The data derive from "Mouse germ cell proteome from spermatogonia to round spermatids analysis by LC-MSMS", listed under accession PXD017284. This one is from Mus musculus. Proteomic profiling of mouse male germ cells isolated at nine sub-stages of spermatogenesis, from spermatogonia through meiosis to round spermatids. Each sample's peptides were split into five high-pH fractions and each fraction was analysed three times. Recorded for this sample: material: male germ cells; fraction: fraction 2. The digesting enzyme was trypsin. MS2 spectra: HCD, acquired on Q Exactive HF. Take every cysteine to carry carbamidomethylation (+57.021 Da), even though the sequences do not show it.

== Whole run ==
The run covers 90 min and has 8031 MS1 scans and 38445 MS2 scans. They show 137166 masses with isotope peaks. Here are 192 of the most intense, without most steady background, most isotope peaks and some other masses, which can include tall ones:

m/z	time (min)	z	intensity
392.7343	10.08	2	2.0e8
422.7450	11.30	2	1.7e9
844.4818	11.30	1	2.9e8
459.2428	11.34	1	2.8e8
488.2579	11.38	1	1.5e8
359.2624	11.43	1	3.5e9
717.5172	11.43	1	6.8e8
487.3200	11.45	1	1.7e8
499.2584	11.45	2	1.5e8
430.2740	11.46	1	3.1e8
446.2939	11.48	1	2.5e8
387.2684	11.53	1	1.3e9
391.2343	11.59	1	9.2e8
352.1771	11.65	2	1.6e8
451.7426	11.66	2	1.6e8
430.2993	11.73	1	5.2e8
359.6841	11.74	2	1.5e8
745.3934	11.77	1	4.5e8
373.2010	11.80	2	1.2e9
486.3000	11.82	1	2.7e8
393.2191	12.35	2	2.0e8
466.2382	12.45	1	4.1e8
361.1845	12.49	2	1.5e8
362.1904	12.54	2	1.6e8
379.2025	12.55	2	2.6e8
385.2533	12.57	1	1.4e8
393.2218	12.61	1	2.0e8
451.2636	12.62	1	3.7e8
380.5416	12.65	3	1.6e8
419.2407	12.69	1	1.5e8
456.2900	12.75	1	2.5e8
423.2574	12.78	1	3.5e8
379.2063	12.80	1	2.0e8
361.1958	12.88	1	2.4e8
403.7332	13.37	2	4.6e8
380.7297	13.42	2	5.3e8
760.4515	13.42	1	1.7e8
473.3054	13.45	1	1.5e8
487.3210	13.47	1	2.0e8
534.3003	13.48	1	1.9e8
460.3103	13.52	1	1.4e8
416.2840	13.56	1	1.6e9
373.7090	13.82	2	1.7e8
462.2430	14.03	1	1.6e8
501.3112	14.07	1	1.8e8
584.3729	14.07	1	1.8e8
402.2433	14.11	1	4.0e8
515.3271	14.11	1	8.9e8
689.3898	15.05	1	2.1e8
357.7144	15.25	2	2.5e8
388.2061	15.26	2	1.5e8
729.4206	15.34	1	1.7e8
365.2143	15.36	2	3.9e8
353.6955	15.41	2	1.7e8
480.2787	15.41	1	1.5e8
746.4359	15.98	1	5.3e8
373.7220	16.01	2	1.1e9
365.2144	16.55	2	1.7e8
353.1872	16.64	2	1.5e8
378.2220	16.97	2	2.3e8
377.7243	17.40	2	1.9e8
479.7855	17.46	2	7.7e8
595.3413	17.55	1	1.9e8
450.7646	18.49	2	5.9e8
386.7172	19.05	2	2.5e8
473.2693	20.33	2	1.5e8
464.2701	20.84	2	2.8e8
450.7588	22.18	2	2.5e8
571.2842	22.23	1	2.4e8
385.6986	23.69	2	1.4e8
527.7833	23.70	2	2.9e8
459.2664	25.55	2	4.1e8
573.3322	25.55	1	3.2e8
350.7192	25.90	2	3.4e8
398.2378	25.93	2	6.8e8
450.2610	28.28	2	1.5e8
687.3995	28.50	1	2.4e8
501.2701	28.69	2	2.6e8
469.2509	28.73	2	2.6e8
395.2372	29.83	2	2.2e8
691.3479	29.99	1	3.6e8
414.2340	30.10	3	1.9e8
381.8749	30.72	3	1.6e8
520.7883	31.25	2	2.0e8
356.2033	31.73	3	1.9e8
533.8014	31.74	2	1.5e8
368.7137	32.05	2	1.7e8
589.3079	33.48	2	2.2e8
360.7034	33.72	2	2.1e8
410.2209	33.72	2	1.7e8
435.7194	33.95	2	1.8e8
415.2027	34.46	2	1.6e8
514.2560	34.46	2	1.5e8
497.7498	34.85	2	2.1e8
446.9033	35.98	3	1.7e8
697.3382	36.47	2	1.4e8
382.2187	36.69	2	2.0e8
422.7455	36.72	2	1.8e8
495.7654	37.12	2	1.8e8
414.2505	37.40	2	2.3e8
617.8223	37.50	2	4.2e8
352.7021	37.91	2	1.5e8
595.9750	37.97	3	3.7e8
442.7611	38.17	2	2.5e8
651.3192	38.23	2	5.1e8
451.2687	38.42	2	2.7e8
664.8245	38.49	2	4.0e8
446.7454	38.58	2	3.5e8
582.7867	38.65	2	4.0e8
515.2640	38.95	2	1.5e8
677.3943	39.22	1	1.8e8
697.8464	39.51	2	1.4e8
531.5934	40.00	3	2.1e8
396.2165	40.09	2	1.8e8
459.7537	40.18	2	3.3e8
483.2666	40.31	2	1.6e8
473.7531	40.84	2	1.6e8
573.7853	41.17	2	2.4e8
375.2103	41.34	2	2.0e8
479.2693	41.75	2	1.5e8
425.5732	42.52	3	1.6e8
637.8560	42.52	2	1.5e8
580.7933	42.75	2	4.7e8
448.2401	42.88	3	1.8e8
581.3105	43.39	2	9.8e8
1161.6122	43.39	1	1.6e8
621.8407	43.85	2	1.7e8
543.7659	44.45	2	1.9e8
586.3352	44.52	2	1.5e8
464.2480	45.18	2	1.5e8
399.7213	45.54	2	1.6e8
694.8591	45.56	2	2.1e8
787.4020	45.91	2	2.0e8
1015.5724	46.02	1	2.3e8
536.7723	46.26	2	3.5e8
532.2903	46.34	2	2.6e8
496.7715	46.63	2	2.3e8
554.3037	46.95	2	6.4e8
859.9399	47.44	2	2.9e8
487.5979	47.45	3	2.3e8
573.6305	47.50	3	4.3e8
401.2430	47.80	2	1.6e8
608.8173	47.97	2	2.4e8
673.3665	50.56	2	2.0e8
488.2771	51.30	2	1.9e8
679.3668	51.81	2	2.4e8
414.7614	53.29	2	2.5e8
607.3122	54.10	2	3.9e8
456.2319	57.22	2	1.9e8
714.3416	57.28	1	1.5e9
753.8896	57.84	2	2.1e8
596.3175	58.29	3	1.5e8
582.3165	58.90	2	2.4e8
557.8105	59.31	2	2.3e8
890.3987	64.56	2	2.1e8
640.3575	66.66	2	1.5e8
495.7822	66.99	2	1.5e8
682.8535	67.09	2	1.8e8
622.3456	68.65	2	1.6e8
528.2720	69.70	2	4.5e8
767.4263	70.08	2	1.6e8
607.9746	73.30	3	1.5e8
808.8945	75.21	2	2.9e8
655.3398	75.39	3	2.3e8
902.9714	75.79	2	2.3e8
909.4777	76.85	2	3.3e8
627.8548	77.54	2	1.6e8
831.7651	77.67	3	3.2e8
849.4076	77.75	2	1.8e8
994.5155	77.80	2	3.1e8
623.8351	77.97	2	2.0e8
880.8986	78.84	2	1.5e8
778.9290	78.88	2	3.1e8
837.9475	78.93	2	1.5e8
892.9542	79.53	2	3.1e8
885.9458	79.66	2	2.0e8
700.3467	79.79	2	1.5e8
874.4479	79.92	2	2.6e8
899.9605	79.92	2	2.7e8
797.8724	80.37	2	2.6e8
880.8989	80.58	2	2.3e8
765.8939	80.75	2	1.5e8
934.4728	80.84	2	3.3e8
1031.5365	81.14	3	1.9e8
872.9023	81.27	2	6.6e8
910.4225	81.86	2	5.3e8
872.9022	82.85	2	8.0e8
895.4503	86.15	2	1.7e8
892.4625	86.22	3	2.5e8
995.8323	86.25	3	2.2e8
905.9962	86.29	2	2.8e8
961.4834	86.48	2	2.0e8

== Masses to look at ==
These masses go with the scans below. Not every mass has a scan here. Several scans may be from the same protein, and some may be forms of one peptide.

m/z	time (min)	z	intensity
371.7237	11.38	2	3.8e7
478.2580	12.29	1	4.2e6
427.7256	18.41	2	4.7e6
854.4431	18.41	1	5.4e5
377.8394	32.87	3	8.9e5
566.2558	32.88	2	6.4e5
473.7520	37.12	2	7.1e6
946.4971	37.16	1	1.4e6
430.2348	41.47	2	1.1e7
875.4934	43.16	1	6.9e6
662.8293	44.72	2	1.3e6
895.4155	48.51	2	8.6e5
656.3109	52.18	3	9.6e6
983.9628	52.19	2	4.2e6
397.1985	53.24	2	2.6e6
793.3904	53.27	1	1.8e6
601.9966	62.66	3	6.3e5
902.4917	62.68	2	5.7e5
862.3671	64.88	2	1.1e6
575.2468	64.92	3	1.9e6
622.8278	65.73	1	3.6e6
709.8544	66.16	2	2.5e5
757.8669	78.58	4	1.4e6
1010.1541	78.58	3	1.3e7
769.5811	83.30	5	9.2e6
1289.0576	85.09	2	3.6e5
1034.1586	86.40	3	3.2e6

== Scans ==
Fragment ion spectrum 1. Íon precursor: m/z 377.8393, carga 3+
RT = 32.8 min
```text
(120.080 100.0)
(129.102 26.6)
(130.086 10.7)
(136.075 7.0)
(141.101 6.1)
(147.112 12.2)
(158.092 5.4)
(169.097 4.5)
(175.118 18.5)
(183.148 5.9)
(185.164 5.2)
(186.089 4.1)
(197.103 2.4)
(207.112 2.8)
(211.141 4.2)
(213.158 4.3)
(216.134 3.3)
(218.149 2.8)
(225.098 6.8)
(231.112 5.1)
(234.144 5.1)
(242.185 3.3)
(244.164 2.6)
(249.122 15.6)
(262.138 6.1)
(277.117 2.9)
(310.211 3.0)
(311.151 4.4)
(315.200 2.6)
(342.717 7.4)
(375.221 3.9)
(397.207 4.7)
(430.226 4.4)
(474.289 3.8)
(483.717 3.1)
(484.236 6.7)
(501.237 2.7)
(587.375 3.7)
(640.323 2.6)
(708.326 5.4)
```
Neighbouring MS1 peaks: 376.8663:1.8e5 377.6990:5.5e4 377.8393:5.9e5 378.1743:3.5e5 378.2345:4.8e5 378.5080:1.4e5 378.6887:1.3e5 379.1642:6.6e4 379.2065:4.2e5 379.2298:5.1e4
Peak labels: y1 +K at 147.112, y2 +S at 234.144, y3 +Y at 397.207, y4 +S at 484.236, y5(2+) +H at 311.151, y6 +S at 708.326, b2 +FE at 277.117, y1-H2O at 129.102, y1-NH3 at 130.086, y2-H2O at 216.134, y8-H2O(2+) at 483.717, a2 at 249.122, internal SH-CO at 197.103, internal SH at 225.098, imm F at 120.080, imm Y at 136.075
Best candidate: FEFSHSYSK - confident
From: D-glucuronyl C5-epimerase (Glce, Q9EPS3)

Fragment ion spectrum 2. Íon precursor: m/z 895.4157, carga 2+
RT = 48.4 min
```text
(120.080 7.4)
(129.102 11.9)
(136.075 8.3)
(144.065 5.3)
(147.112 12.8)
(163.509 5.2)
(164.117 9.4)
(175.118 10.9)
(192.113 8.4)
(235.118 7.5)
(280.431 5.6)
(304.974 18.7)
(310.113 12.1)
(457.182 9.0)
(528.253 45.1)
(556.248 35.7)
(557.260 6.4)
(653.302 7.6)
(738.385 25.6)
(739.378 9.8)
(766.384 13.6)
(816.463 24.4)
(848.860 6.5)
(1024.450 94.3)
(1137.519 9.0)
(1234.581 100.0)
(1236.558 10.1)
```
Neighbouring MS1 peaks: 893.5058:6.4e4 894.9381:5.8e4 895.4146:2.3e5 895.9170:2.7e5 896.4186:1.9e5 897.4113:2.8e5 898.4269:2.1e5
Peak labels: y1 +R at 175.118, y8 at 1024.450, y9 +I at 1137.519, y10 +P at 1234.581, b5 at 556.248, b6 +P at 653.302, b7 +I at 766.384, a5 at 528.253, a7 at 738.385, internal HP at 235.118, internal GDH at 310.113, internal FGDH at 457.182, imm F at 120.080, imm Y at 136.075
Best candidate: VFGDHPIPQYEMNSR - fairly confident
From: HAUS augmin-like complex subunit 1 (Haus1, Q8BHX1)

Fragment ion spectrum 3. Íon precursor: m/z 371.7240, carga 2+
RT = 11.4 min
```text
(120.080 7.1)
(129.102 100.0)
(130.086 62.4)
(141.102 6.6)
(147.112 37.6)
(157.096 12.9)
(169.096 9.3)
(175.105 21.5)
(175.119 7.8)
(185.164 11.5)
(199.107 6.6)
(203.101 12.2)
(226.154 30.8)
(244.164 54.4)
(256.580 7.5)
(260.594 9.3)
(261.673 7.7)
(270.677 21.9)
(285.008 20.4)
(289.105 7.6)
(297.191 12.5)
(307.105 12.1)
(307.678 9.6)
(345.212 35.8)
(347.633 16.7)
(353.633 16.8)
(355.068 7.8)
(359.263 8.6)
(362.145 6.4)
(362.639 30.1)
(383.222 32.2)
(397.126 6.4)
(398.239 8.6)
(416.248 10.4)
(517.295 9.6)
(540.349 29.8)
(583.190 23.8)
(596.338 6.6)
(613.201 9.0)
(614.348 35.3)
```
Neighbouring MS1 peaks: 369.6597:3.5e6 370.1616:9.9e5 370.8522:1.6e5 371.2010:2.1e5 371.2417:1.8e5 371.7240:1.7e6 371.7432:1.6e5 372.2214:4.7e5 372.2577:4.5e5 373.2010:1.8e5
Peak labels: y1 +K at 147.112, y3 +PT at 345.212, y4 +A at 416.248, y5 +T at 517.295, y6 +P at 614.348, y6(2+) at 307.678, b2 +KP at 226.154, b4 +TA at 398.239, b6 +PT at 596.338, y1-H2O at 129.102, y1-NH3 at 130.086
Best candidate: KPTAPTK - confident
From: CD2-associated protein (Cd2ap, Q9JLQ0)

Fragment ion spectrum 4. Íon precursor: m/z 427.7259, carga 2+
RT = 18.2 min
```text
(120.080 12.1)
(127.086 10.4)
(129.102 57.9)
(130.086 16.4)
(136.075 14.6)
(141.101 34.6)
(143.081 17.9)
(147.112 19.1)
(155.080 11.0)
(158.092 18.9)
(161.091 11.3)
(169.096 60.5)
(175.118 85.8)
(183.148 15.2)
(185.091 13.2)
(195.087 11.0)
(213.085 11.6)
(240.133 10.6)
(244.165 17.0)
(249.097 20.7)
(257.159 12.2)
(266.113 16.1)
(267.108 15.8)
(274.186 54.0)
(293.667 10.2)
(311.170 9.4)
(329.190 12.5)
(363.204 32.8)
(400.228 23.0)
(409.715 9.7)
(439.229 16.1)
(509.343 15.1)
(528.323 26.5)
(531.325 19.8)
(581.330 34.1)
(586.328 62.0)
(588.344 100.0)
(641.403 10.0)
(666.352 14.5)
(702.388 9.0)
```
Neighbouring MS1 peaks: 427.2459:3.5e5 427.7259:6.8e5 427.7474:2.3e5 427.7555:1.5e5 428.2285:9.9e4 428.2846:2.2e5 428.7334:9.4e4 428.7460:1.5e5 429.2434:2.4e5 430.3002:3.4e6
Peak labels: y1 +R at 175.118, y2 +V at 274.186, y5 +SGL at 531.325, y6 +G at 588.344, y7(2+) +H at 363.204, b2 +[Acetyl]-SH at 267.108, y1-NH3 at 158.092, y2-NH3 at 257.159, b2-H2O at 249.097
Best candidate: [Acetyl]-SHGSGLVR - confident
From: CKLF-like MARVEL transmembrane domain-containing protein 7 (Cmtm7, Q9ESD6)

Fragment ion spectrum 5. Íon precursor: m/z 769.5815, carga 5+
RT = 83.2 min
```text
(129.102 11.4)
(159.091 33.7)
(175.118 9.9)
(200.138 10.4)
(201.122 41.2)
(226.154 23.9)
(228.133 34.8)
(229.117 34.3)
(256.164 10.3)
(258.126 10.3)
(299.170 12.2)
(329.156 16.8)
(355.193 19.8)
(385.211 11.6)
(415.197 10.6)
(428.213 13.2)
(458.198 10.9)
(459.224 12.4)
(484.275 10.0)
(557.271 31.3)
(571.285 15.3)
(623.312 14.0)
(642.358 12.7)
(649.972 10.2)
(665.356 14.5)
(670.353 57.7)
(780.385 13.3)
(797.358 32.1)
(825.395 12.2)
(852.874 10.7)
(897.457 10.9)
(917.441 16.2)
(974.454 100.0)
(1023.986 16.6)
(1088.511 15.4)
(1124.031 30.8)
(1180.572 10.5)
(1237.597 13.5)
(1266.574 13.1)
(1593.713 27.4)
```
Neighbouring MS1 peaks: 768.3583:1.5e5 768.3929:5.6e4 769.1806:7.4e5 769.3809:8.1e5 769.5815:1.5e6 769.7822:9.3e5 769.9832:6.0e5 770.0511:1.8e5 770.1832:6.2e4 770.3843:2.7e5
Peak labels: y1 +R at 175.118, y5 at 665.356, y6 +D at 780.385, y7 +H at 917.441, y7(2+) at 459.224, y10 +GYE at 1266.574, y13 +PTE at 1593.713, y13(2+) at 797.358, y16(2+) +PKE at 974.454, y16(3+) at 649.972, y17(2+) +V at 1023.986, y18(2+) +E at 1088.511, y19(2+) +A at 1124.031, y20(2+) +L at 1180.572, y21(2+) +N at 1237.597, y21(3+) at 825.395, b2 +VE at 229.117, b3 +W at 415.197, b5 +AA at 557.271, b6 +L at 670.353, y14-H2O(2+) at 852.874, a2 at 201.122, a6 at 642.358, internal VQ-CO at 200.138, internal PK at 226.154, internal VQ at 228.133, internal AAL at 256.164, internal VQA at 299.170, internal NLAE at 428.213, internal EWAA at 458.198, imm W at 159.091
Best candidate: VEWAALVQAADTLNLAEVPKEPTEGYEHDETFLR isolated at M+2 - fairly confident
From: Multifunctional methyltransferase subunit TRM112-like protein (Trmt112, Q9DCG9)

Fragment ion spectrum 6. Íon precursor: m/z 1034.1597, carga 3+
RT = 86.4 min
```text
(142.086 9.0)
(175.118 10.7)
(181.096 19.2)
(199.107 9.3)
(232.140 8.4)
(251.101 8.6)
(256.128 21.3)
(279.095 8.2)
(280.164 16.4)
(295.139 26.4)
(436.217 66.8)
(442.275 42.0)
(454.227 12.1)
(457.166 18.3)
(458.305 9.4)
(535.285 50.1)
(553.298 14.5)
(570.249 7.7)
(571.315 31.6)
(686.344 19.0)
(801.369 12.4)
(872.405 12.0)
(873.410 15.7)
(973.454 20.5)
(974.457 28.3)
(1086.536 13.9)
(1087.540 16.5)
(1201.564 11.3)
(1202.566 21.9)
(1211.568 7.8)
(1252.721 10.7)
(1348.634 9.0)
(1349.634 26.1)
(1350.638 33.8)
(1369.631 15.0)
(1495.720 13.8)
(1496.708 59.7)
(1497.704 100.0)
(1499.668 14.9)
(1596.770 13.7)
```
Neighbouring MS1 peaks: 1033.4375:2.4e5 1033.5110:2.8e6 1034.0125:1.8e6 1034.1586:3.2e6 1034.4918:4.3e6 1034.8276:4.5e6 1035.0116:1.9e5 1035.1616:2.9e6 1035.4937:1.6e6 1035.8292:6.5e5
Peak labels: no ion series assigned
Best candidate: no confident match

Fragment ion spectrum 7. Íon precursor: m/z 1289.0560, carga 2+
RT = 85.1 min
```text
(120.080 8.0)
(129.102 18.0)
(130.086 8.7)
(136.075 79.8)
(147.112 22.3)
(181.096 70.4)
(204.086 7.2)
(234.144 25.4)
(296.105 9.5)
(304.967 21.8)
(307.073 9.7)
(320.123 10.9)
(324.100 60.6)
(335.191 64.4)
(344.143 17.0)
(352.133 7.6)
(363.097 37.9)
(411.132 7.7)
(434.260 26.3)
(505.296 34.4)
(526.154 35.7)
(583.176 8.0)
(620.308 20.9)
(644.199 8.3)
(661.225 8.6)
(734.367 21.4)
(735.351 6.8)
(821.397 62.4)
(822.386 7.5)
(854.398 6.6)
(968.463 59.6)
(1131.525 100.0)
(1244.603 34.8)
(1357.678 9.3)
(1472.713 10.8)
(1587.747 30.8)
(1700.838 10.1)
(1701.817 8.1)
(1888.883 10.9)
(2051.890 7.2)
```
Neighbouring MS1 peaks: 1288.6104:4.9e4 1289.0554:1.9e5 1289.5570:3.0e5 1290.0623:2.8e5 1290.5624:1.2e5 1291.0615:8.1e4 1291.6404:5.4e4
Peak labels: y1 +K at 147.112, y2 +S at 234.144, y3 +T at 335.191, y4 +V at 434.260, y5 +A at 505.296, y7 +ND at 734.367, y8 +S at 821.397, y9 +F at 968.463, y10 +Y at 1131.525, y11 +I at 1244.603, y12 +L at 1357.678, y13 +D at 1472.713, y14 +D at 1587.747, y15 +I at 1700.838, y17 +GM at 1888.883, b2 +YC at 324.100, b3 +S at 411.132, b4 +D at 526.154, y1-H2O at 129.102, y1-NH3 at 130.086, a2 at 296.105, internal IDD at 344.143, internal YGM at 352.133, internal CSD at 363.097, imm F at 120.080, imm Y at 136.075
Best candidate: YCSDYGMIDDLIYFSNDAVTSK - confident
From: RNA helicase Mov10l1 (Mov10l1, D3YWG8)

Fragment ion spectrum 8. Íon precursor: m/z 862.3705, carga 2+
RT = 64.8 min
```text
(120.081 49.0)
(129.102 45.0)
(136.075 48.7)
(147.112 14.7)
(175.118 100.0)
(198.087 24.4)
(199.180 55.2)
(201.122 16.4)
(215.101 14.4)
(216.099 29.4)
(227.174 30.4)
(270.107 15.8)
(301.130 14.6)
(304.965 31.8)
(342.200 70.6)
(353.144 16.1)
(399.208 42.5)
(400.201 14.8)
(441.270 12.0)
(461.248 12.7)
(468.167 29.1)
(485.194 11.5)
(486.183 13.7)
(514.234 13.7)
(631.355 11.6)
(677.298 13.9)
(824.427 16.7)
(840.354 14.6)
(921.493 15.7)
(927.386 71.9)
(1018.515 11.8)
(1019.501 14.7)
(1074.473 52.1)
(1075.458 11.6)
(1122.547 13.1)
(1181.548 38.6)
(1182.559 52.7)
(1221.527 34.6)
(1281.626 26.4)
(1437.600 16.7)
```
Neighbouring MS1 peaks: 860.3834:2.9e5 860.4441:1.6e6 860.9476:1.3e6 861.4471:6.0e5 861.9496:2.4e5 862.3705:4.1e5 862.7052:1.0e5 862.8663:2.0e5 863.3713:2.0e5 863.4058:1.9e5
Peak labels: y1 +R at 175.118, y3 +SH at 399.208, y4 +D at 514.234, y5 +Y at 677.298, y6 +Y at 840.354, y7 +S at 927.386, y9 +FF at 1221.527, y11 +TD at 1437.600, b2 +QS at 216.099, b2-H2O at 198.087, b3-NH3 at 270.107, b5-H2O at 485.194, b5-NH3 at 486.183, imm F at 120.081, imm Y at 136.075
Best candidate: QSATDFFSYYDSHR - fairly confident
From: MKIAA0225 protein (Nup205, Q6ZQG1)

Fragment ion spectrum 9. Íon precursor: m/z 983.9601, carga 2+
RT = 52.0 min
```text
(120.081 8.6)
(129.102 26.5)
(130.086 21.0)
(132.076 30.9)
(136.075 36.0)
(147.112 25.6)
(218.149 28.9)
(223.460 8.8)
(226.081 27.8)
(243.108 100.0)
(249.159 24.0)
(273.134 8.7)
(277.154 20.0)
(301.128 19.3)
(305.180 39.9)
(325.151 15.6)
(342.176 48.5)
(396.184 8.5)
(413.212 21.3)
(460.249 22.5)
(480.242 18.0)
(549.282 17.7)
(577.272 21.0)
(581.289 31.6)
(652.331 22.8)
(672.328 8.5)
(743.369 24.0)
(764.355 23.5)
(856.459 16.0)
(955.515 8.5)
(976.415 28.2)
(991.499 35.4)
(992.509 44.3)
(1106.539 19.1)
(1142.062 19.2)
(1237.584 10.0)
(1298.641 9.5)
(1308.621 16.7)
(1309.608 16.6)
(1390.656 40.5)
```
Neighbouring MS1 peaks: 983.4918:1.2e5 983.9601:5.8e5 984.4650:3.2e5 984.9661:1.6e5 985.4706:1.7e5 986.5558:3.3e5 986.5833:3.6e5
Peak labels: y1 +K at 147.112, y2 +A at 218.149, y3 +S at 305.180, y5 +FE at 581.289, y6 +A at 652.331, y9 +PEL at 991.499, y13 at 1390.656, y14(2+) +H at 764.355, b2 +YL at 277.154, b4 +YH at 577.272, b8 at 976.415, y1-H2O at 129.102, y1-NH3 at 130.086, a2 at 249.159, a4 at 549.282, internal YH-CO at 273.134, internal YH at 301.128, imm F at 120.081, imm Y at 136.075, y9 13C at 992.509
Best candidate: YLYHGNNNPELAFESAK - confident
From: MKIAA0225 protein (Nup205, Q6ZQG1)

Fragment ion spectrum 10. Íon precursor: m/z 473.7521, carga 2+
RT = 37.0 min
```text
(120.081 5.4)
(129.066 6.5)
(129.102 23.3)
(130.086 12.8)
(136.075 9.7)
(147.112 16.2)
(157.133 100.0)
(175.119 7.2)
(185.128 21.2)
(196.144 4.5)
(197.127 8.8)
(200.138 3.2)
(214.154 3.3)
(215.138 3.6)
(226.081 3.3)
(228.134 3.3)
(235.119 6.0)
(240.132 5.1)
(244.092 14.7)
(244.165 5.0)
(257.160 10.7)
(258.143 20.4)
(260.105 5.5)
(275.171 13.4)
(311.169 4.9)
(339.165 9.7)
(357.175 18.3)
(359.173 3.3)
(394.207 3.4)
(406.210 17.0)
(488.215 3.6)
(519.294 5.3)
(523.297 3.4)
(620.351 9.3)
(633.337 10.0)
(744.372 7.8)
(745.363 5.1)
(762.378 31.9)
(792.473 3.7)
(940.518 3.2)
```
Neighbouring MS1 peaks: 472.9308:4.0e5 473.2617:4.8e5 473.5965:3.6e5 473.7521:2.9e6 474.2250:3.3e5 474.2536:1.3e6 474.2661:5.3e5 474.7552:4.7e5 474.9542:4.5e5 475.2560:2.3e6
Peak labels: y1 +K at 147.112, y2 +Q at 275.171, y3 +M at 406.210, y4 +L at 519.294, y5 +N at 633.337, y6 +E at 762.378, b2 +AI at 185.128, y1-H2O at 129.102, y1-NH3 at 130.086, y2-H2O at 257.160, y2-NH3 at 258.143, y6-H2O at 744.372, a2 at 157.133, internal NL-CO at 200.138, internal EN-H2O at 226.081, internal NL at 228.134, internal EN at 244.092, internal MQ at 260.105, internal IEN-H2O at 339.165, internal IEN at 357.175, internal NLM at 359.173, internal ENLM at 488.215
Best candidate: AIENLMQK - confident
From: Zinc-regulated GTPase metalloprotein activator 1 (Zng1, Q8VEH6)

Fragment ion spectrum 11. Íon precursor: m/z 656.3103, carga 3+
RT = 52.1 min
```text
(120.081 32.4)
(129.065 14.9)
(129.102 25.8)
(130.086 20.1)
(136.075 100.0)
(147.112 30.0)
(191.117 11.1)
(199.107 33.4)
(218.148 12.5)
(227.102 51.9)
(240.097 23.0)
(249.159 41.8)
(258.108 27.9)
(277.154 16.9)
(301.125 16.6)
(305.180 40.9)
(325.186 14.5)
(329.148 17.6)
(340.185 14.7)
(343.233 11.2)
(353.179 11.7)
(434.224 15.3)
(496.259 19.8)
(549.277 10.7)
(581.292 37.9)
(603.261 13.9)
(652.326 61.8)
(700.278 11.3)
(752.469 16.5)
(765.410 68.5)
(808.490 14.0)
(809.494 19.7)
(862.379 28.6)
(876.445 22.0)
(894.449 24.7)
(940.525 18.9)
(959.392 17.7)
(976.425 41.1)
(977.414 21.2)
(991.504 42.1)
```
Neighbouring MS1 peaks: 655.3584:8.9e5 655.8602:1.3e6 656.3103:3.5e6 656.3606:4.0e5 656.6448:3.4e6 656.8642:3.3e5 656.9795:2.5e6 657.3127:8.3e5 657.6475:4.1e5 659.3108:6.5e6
Same neutral mass as scan 9, at another charge and at about the same time. The peaks in common include that scan's b2, b8, y1, y2, y3, y5, y6 and y9.
Peak labels: y1 +K at 147.112, y2 +A at 218.148, y3 +S at 305.180, y4 +E at 434.224, y5 +F at 581.292, y6 +A at 652.326, y7 +L at 765.410, y8 +E at 894.449, y9 +P at 991.504, y9(2+) at 496.259, b2 +YL at 277.154, b7 at 862.379, b8 +N at 976.425, y1-H2O at 129.102, y1-NH3 at 130.086, y8-H2O at 876.445, b8-NH3 at 959.392, a2 at 249.159, internal PE-CO at 199.107, internal PE at 227.102, internal YH at 301.125, internal PEL at 340.185, imm F at 120.081, imm Y at 136.075
Best candidate: YLYHGNNNPELAFESAK - confident
From: MKIAA0225 protein (Nup205, Q6ZQG1)

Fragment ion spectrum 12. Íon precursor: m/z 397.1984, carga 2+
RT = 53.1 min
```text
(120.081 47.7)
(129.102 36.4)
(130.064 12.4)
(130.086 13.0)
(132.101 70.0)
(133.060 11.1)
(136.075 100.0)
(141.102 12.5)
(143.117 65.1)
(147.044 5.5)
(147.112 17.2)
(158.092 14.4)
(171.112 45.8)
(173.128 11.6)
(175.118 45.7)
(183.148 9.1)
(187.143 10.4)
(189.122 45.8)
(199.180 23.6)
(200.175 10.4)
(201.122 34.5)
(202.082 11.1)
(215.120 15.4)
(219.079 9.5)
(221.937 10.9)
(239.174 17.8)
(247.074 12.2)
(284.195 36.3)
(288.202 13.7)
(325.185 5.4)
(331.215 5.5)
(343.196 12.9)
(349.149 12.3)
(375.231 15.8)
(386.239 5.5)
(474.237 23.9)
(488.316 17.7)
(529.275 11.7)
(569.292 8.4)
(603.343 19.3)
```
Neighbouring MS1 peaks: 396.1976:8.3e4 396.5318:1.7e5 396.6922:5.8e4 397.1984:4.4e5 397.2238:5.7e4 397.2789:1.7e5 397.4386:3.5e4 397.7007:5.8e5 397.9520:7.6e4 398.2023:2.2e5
Peak labels: y1 +L at 132.101, y2 +G at 189.122, b3 +KVD at 343.196, b4 +M at 474.237, y2-H2O at 171.112, b3-H2O at 325.185, a2 at 200.175
Best candidate: KVDMMGL - confident
From: HAUS augmin-like complex subunit 1 (Haus1, Q8BHX1)

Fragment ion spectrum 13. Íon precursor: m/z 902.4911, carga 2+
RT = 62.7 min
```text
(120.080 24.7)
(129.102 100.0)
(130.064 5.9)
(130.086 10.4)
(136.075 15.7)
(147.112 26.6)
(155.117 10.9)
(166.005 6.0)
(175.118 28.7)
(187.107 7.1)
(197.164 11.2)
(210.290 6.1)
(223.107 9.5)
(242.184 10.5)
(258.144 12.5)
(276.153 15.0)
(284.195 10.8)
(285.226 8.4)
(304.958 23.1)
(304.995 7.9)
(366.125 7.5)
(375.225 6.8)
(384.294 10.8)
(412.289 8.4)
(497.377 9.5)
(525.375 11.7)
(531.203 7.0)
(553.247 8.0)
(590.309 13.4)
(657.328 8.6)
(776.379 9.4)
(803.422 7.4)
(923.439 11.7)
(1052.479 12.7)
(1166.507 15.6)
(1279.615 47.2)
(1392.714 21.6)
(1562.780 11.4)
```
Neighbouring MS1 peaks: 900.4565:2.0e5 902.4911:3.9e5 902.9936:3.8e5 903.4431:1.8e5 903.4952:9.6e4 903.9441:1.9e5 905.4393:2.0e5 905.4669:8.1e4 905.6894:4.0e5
Peak labels: y1 +K at 147.112, y2 +E at 276.153, y3 +V at 375.225, y6 +GSA at 590.309, y8 +GE at 776.379, y9 +F at 923.439, y10 +E at 1052.479, y11 +N at 1166.507, y12 +L at 1279.615, y13 +I at 1392.714, y15 +AV at 1562.780, b2 +KI at 242.184, b4 +AV at 412.289, b5 +I at 525.375, y1-H2O at 129.102, y1-NH3 at 130.086, y2-H2O at 258.144, a3 at 285.226, a4 at 384.294, a5 at 497.377, internal IAV at 284.195, imm F at 120.080
Best candidate: KIAVILNEFGEGSAVEK - confident
From: Zinc-regulated GTPase metalloprotein activator 1 (Zng1, Q8VEH6)

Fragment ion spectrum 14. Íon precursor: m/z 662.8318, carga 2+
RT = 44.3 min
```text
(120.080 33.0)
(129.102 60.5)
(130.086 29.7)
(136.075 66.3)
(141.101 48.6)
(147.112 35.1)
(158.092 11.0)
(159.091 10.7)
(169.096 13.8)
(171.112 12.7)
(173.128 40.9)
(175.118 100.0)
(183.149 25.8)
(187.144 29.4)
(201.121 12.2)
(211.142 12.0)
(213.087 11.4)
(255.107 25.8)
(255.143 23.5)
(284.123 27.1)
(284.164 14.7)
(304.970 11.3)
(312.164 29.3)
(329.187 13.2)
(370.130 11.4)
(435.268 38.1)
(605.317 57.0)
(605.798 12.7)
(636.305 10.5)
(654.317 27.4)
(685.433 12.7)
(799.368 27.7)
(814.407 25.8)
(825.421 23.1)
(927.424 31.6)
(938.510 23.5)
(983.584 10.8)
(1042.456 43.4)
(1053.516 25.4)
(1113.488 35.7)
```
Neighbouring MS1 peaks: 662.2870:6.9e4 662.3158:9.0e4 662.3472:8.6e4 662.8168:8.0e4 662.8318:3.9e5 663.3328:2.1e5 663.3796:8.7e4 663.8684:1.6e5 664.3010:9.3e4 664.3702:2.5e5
Peak labels: y1 +R at 175.118, y3 +GP at 329.187, y7 at 825.421, y8 +I at 938.510, y10(2+) +RD at 605.317, b9 at 1053.516, y1-NH3 at 158.092, y2-NH3 at 255.143, y3-NH3 at 312.164, b2-NH3 at 255.107, b3-NH3 at 370.130, prec-NH3(2+) at 654.317, imm Y at 136.075
Best candidate: DRDIYYGIGPR - confident
From: D-glucuronyl C5-epimerase (Glce, Q9EPS3)

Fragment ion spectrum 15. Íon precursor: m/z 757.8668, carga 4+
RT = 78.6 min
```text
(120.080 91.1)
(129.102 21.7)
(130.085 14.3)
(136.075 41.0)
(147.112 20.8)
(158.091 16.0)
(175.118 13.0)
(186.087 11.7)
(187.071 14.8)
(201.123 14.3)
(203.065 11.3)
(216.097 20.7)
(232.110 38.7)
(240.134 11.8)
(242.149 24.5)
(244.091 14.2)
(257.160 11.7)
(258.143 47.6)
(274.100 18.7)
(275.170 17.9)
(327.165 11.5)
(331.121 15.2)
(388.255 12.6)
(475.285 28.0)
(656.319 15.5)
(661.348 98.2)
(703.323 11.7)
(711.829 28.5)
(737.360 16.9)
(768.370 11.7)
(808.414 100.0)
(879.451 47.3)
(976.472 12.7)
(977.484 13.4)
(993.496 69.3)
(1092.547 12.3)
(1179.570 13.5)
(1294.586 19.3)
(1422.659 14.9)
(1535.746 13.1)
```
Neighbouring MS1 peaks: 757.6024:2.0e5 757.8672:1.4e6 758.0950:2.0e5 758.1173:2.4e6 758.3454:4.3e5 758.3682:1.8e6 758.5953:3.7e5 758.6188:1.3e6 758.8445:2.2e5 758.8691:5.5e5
Peak labels: y1 +K at 147.112, y2 +Q at 275.170, y3 +L at 388.255, y4 +S at 475.285, y6 +GE at 661.348, y7 +F at 808.414, y8 +A at 879.451, y9 +N at 993.496, b3 +SGL at 258.143, b11 at 1179.570, b12 +D at 1294.586, b13 +Q at 1422.659, b13(2+) at 711.829, b14 +L at 1535.746, b14(2+) at 768.370, y1-H2O at 129.102, y1-NH3 at 130.085, y2-H2O at 257.160, y9-NH3 at 976.472, b3-H2O at 240.134, b4-H2O at 327.165, b13-NH3(2+) at 703.323, internal NA-CO at 158.091, internal NA at 186.087, internal DA at 187.071, internal LS at 201.123, internal SD at 203.065, internal SQ at 216.097, internal QL at 242.149, internal DQ at 244.091, internal SDA at 274.100, internal QSD at 331.121, imm F at 120.080, y9-NH3 13C at 977.484
Best candidate: SGLSQVNQHDIDQLQSDAVNAFGESLQK - confident
From: MKIAA0225 protein (Nup205, Q6ZQG1)

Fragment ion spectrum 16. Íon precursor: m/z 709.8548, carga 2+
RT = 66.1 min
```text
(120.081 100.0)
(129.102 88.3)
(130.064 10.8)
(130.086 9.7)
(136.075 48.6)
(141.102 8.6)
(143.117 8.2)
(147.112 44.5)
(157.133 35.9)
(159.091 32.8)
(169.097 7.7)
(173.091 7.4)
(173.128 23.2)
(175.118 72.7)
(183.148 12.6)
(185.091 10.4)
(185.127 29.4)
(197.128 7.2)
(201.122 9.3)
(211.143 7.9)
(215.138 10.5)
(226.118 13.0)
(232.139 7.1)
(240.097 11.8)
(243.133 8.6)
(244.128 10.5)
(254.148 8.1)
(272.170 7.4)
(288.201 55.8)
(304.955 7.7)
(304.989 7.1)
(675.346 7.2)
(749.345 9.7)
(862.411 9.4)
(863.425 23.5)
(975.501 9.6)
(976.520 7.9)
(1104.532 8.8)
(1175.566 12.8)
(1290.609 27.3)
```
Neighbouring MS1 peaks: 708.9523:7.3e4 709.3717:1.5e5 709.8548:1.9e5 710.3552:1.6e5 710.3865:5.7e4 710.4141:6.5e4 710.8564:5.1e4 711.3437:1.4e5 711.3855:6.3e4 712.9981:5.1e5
Peak labels: y1 +R at 175.118, y2 +L at 288.201, y5 +CWD at 749.345, y6 +L at 862.411, y7 +L at 975.501, y8 +E at 1104.532, y9 +A at 1175.566, y10 +D at 1290.609, b2 +KD at 244.128, b2-H2O at 226.118, imm W at 159.091
Best candidate: KDAELLCWDLR - confident
From: Telomerase Cajal body protein 1 (Wrap53, Q8VC51)

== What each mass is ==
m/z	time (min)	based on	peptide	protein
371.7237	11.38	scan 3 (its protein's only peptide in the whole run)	KPTAPTK	Cd2ap (rests on one peptide)
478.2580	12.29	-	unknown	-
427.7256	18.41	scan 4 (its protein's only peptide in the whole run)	[Acetyl]-SHGSGLVR	Cmtm7 (rests on one peptide)
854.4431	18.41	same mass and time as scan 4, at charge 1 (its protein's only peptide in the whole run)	[Acetyl]-SHGSGLVR	Cmtm7 (rests on one peptide)
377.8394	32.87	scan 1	FEFSHSYSK	Glce
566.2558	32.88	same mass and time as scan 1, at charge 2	FEFSHSYSK	Glce
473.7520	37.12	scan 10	AIENLMQK	Zng1
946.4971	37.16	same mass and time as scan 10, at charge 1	AIENLMQK	Zng1
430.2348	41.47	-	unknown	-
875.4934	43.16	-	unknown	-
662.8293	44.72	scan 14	DRDIYYGIGPR	Glce
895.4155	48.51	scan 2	VFGDHPIPQYEMNSR	Haus1
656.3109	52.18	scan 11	YLYHGNNNPELAFESAK	Nup205
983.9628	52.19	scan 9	YLYHGNNNPELAFESAK	Nup205
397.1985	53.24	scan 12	KVDMMGL	Haus1
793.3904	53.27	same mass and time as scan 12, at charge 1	KVDMMGL	Haus1
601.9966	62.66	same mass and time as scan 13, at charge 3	KIAVILNEFGEGSAVEK	Zng1
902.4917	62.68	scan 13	KIAVILNEFGEGSAVEK	Zng1
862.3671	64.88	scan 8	QSATDFFSYYDSHR	Nup205
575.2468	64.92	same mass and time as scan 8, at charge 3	QSATDFFSYYDSHR	Nup205
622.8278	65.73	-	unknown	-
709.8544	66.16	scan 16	KDAELLCWDLR	Wrap53
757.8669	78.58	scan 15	SGLSQVNQHDIDQLQSDAVNAFGESLQK	Nup205
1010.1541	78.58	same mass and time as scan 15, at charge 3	SGLSQVNQHDIDQLQSDAVNAFGESLQK	Nup205
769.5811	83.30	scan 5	VEWAALVQAADTLNLAEVPKEPTEGYEHDETFLR isolated at M+2	Trmt112
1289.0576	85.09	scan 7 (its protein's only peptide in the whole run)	YCSDYGMIDDLIYFSNDAVTSK	Mov10l1 (rests on one peptide)
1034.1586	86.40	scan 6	unknown	-

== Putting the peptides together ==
- Scans 1 and 14: 2 peptides of D-glucuronyl C5-epimerase (Glce, Q9EPS3). These scans cover residues 152-160 and 335-345 of its 618 residues.
- Scans 2 and 12: 2 peptides of HAUS augmin-like complex subunit 1 (Haus1, Q8BHX1). These scans cover residues 18-32 and 272-278 of its 278 residues.
- Scans 8, 9, 11 and 15: 3 peptides of MKIAA0225 protein (Nup205, Q6ZQG1). These scans cover residues 961-977, 1881-1894 and 2005-2032 of its 2067 residues.
- Scans 10 and 13: 2 peptides of Zinc-regulated GTPase metalloprotein activator 1 (Zng1, Q8VEH6). These scans cover residues 68-84 and 117-124 of its 393 residues.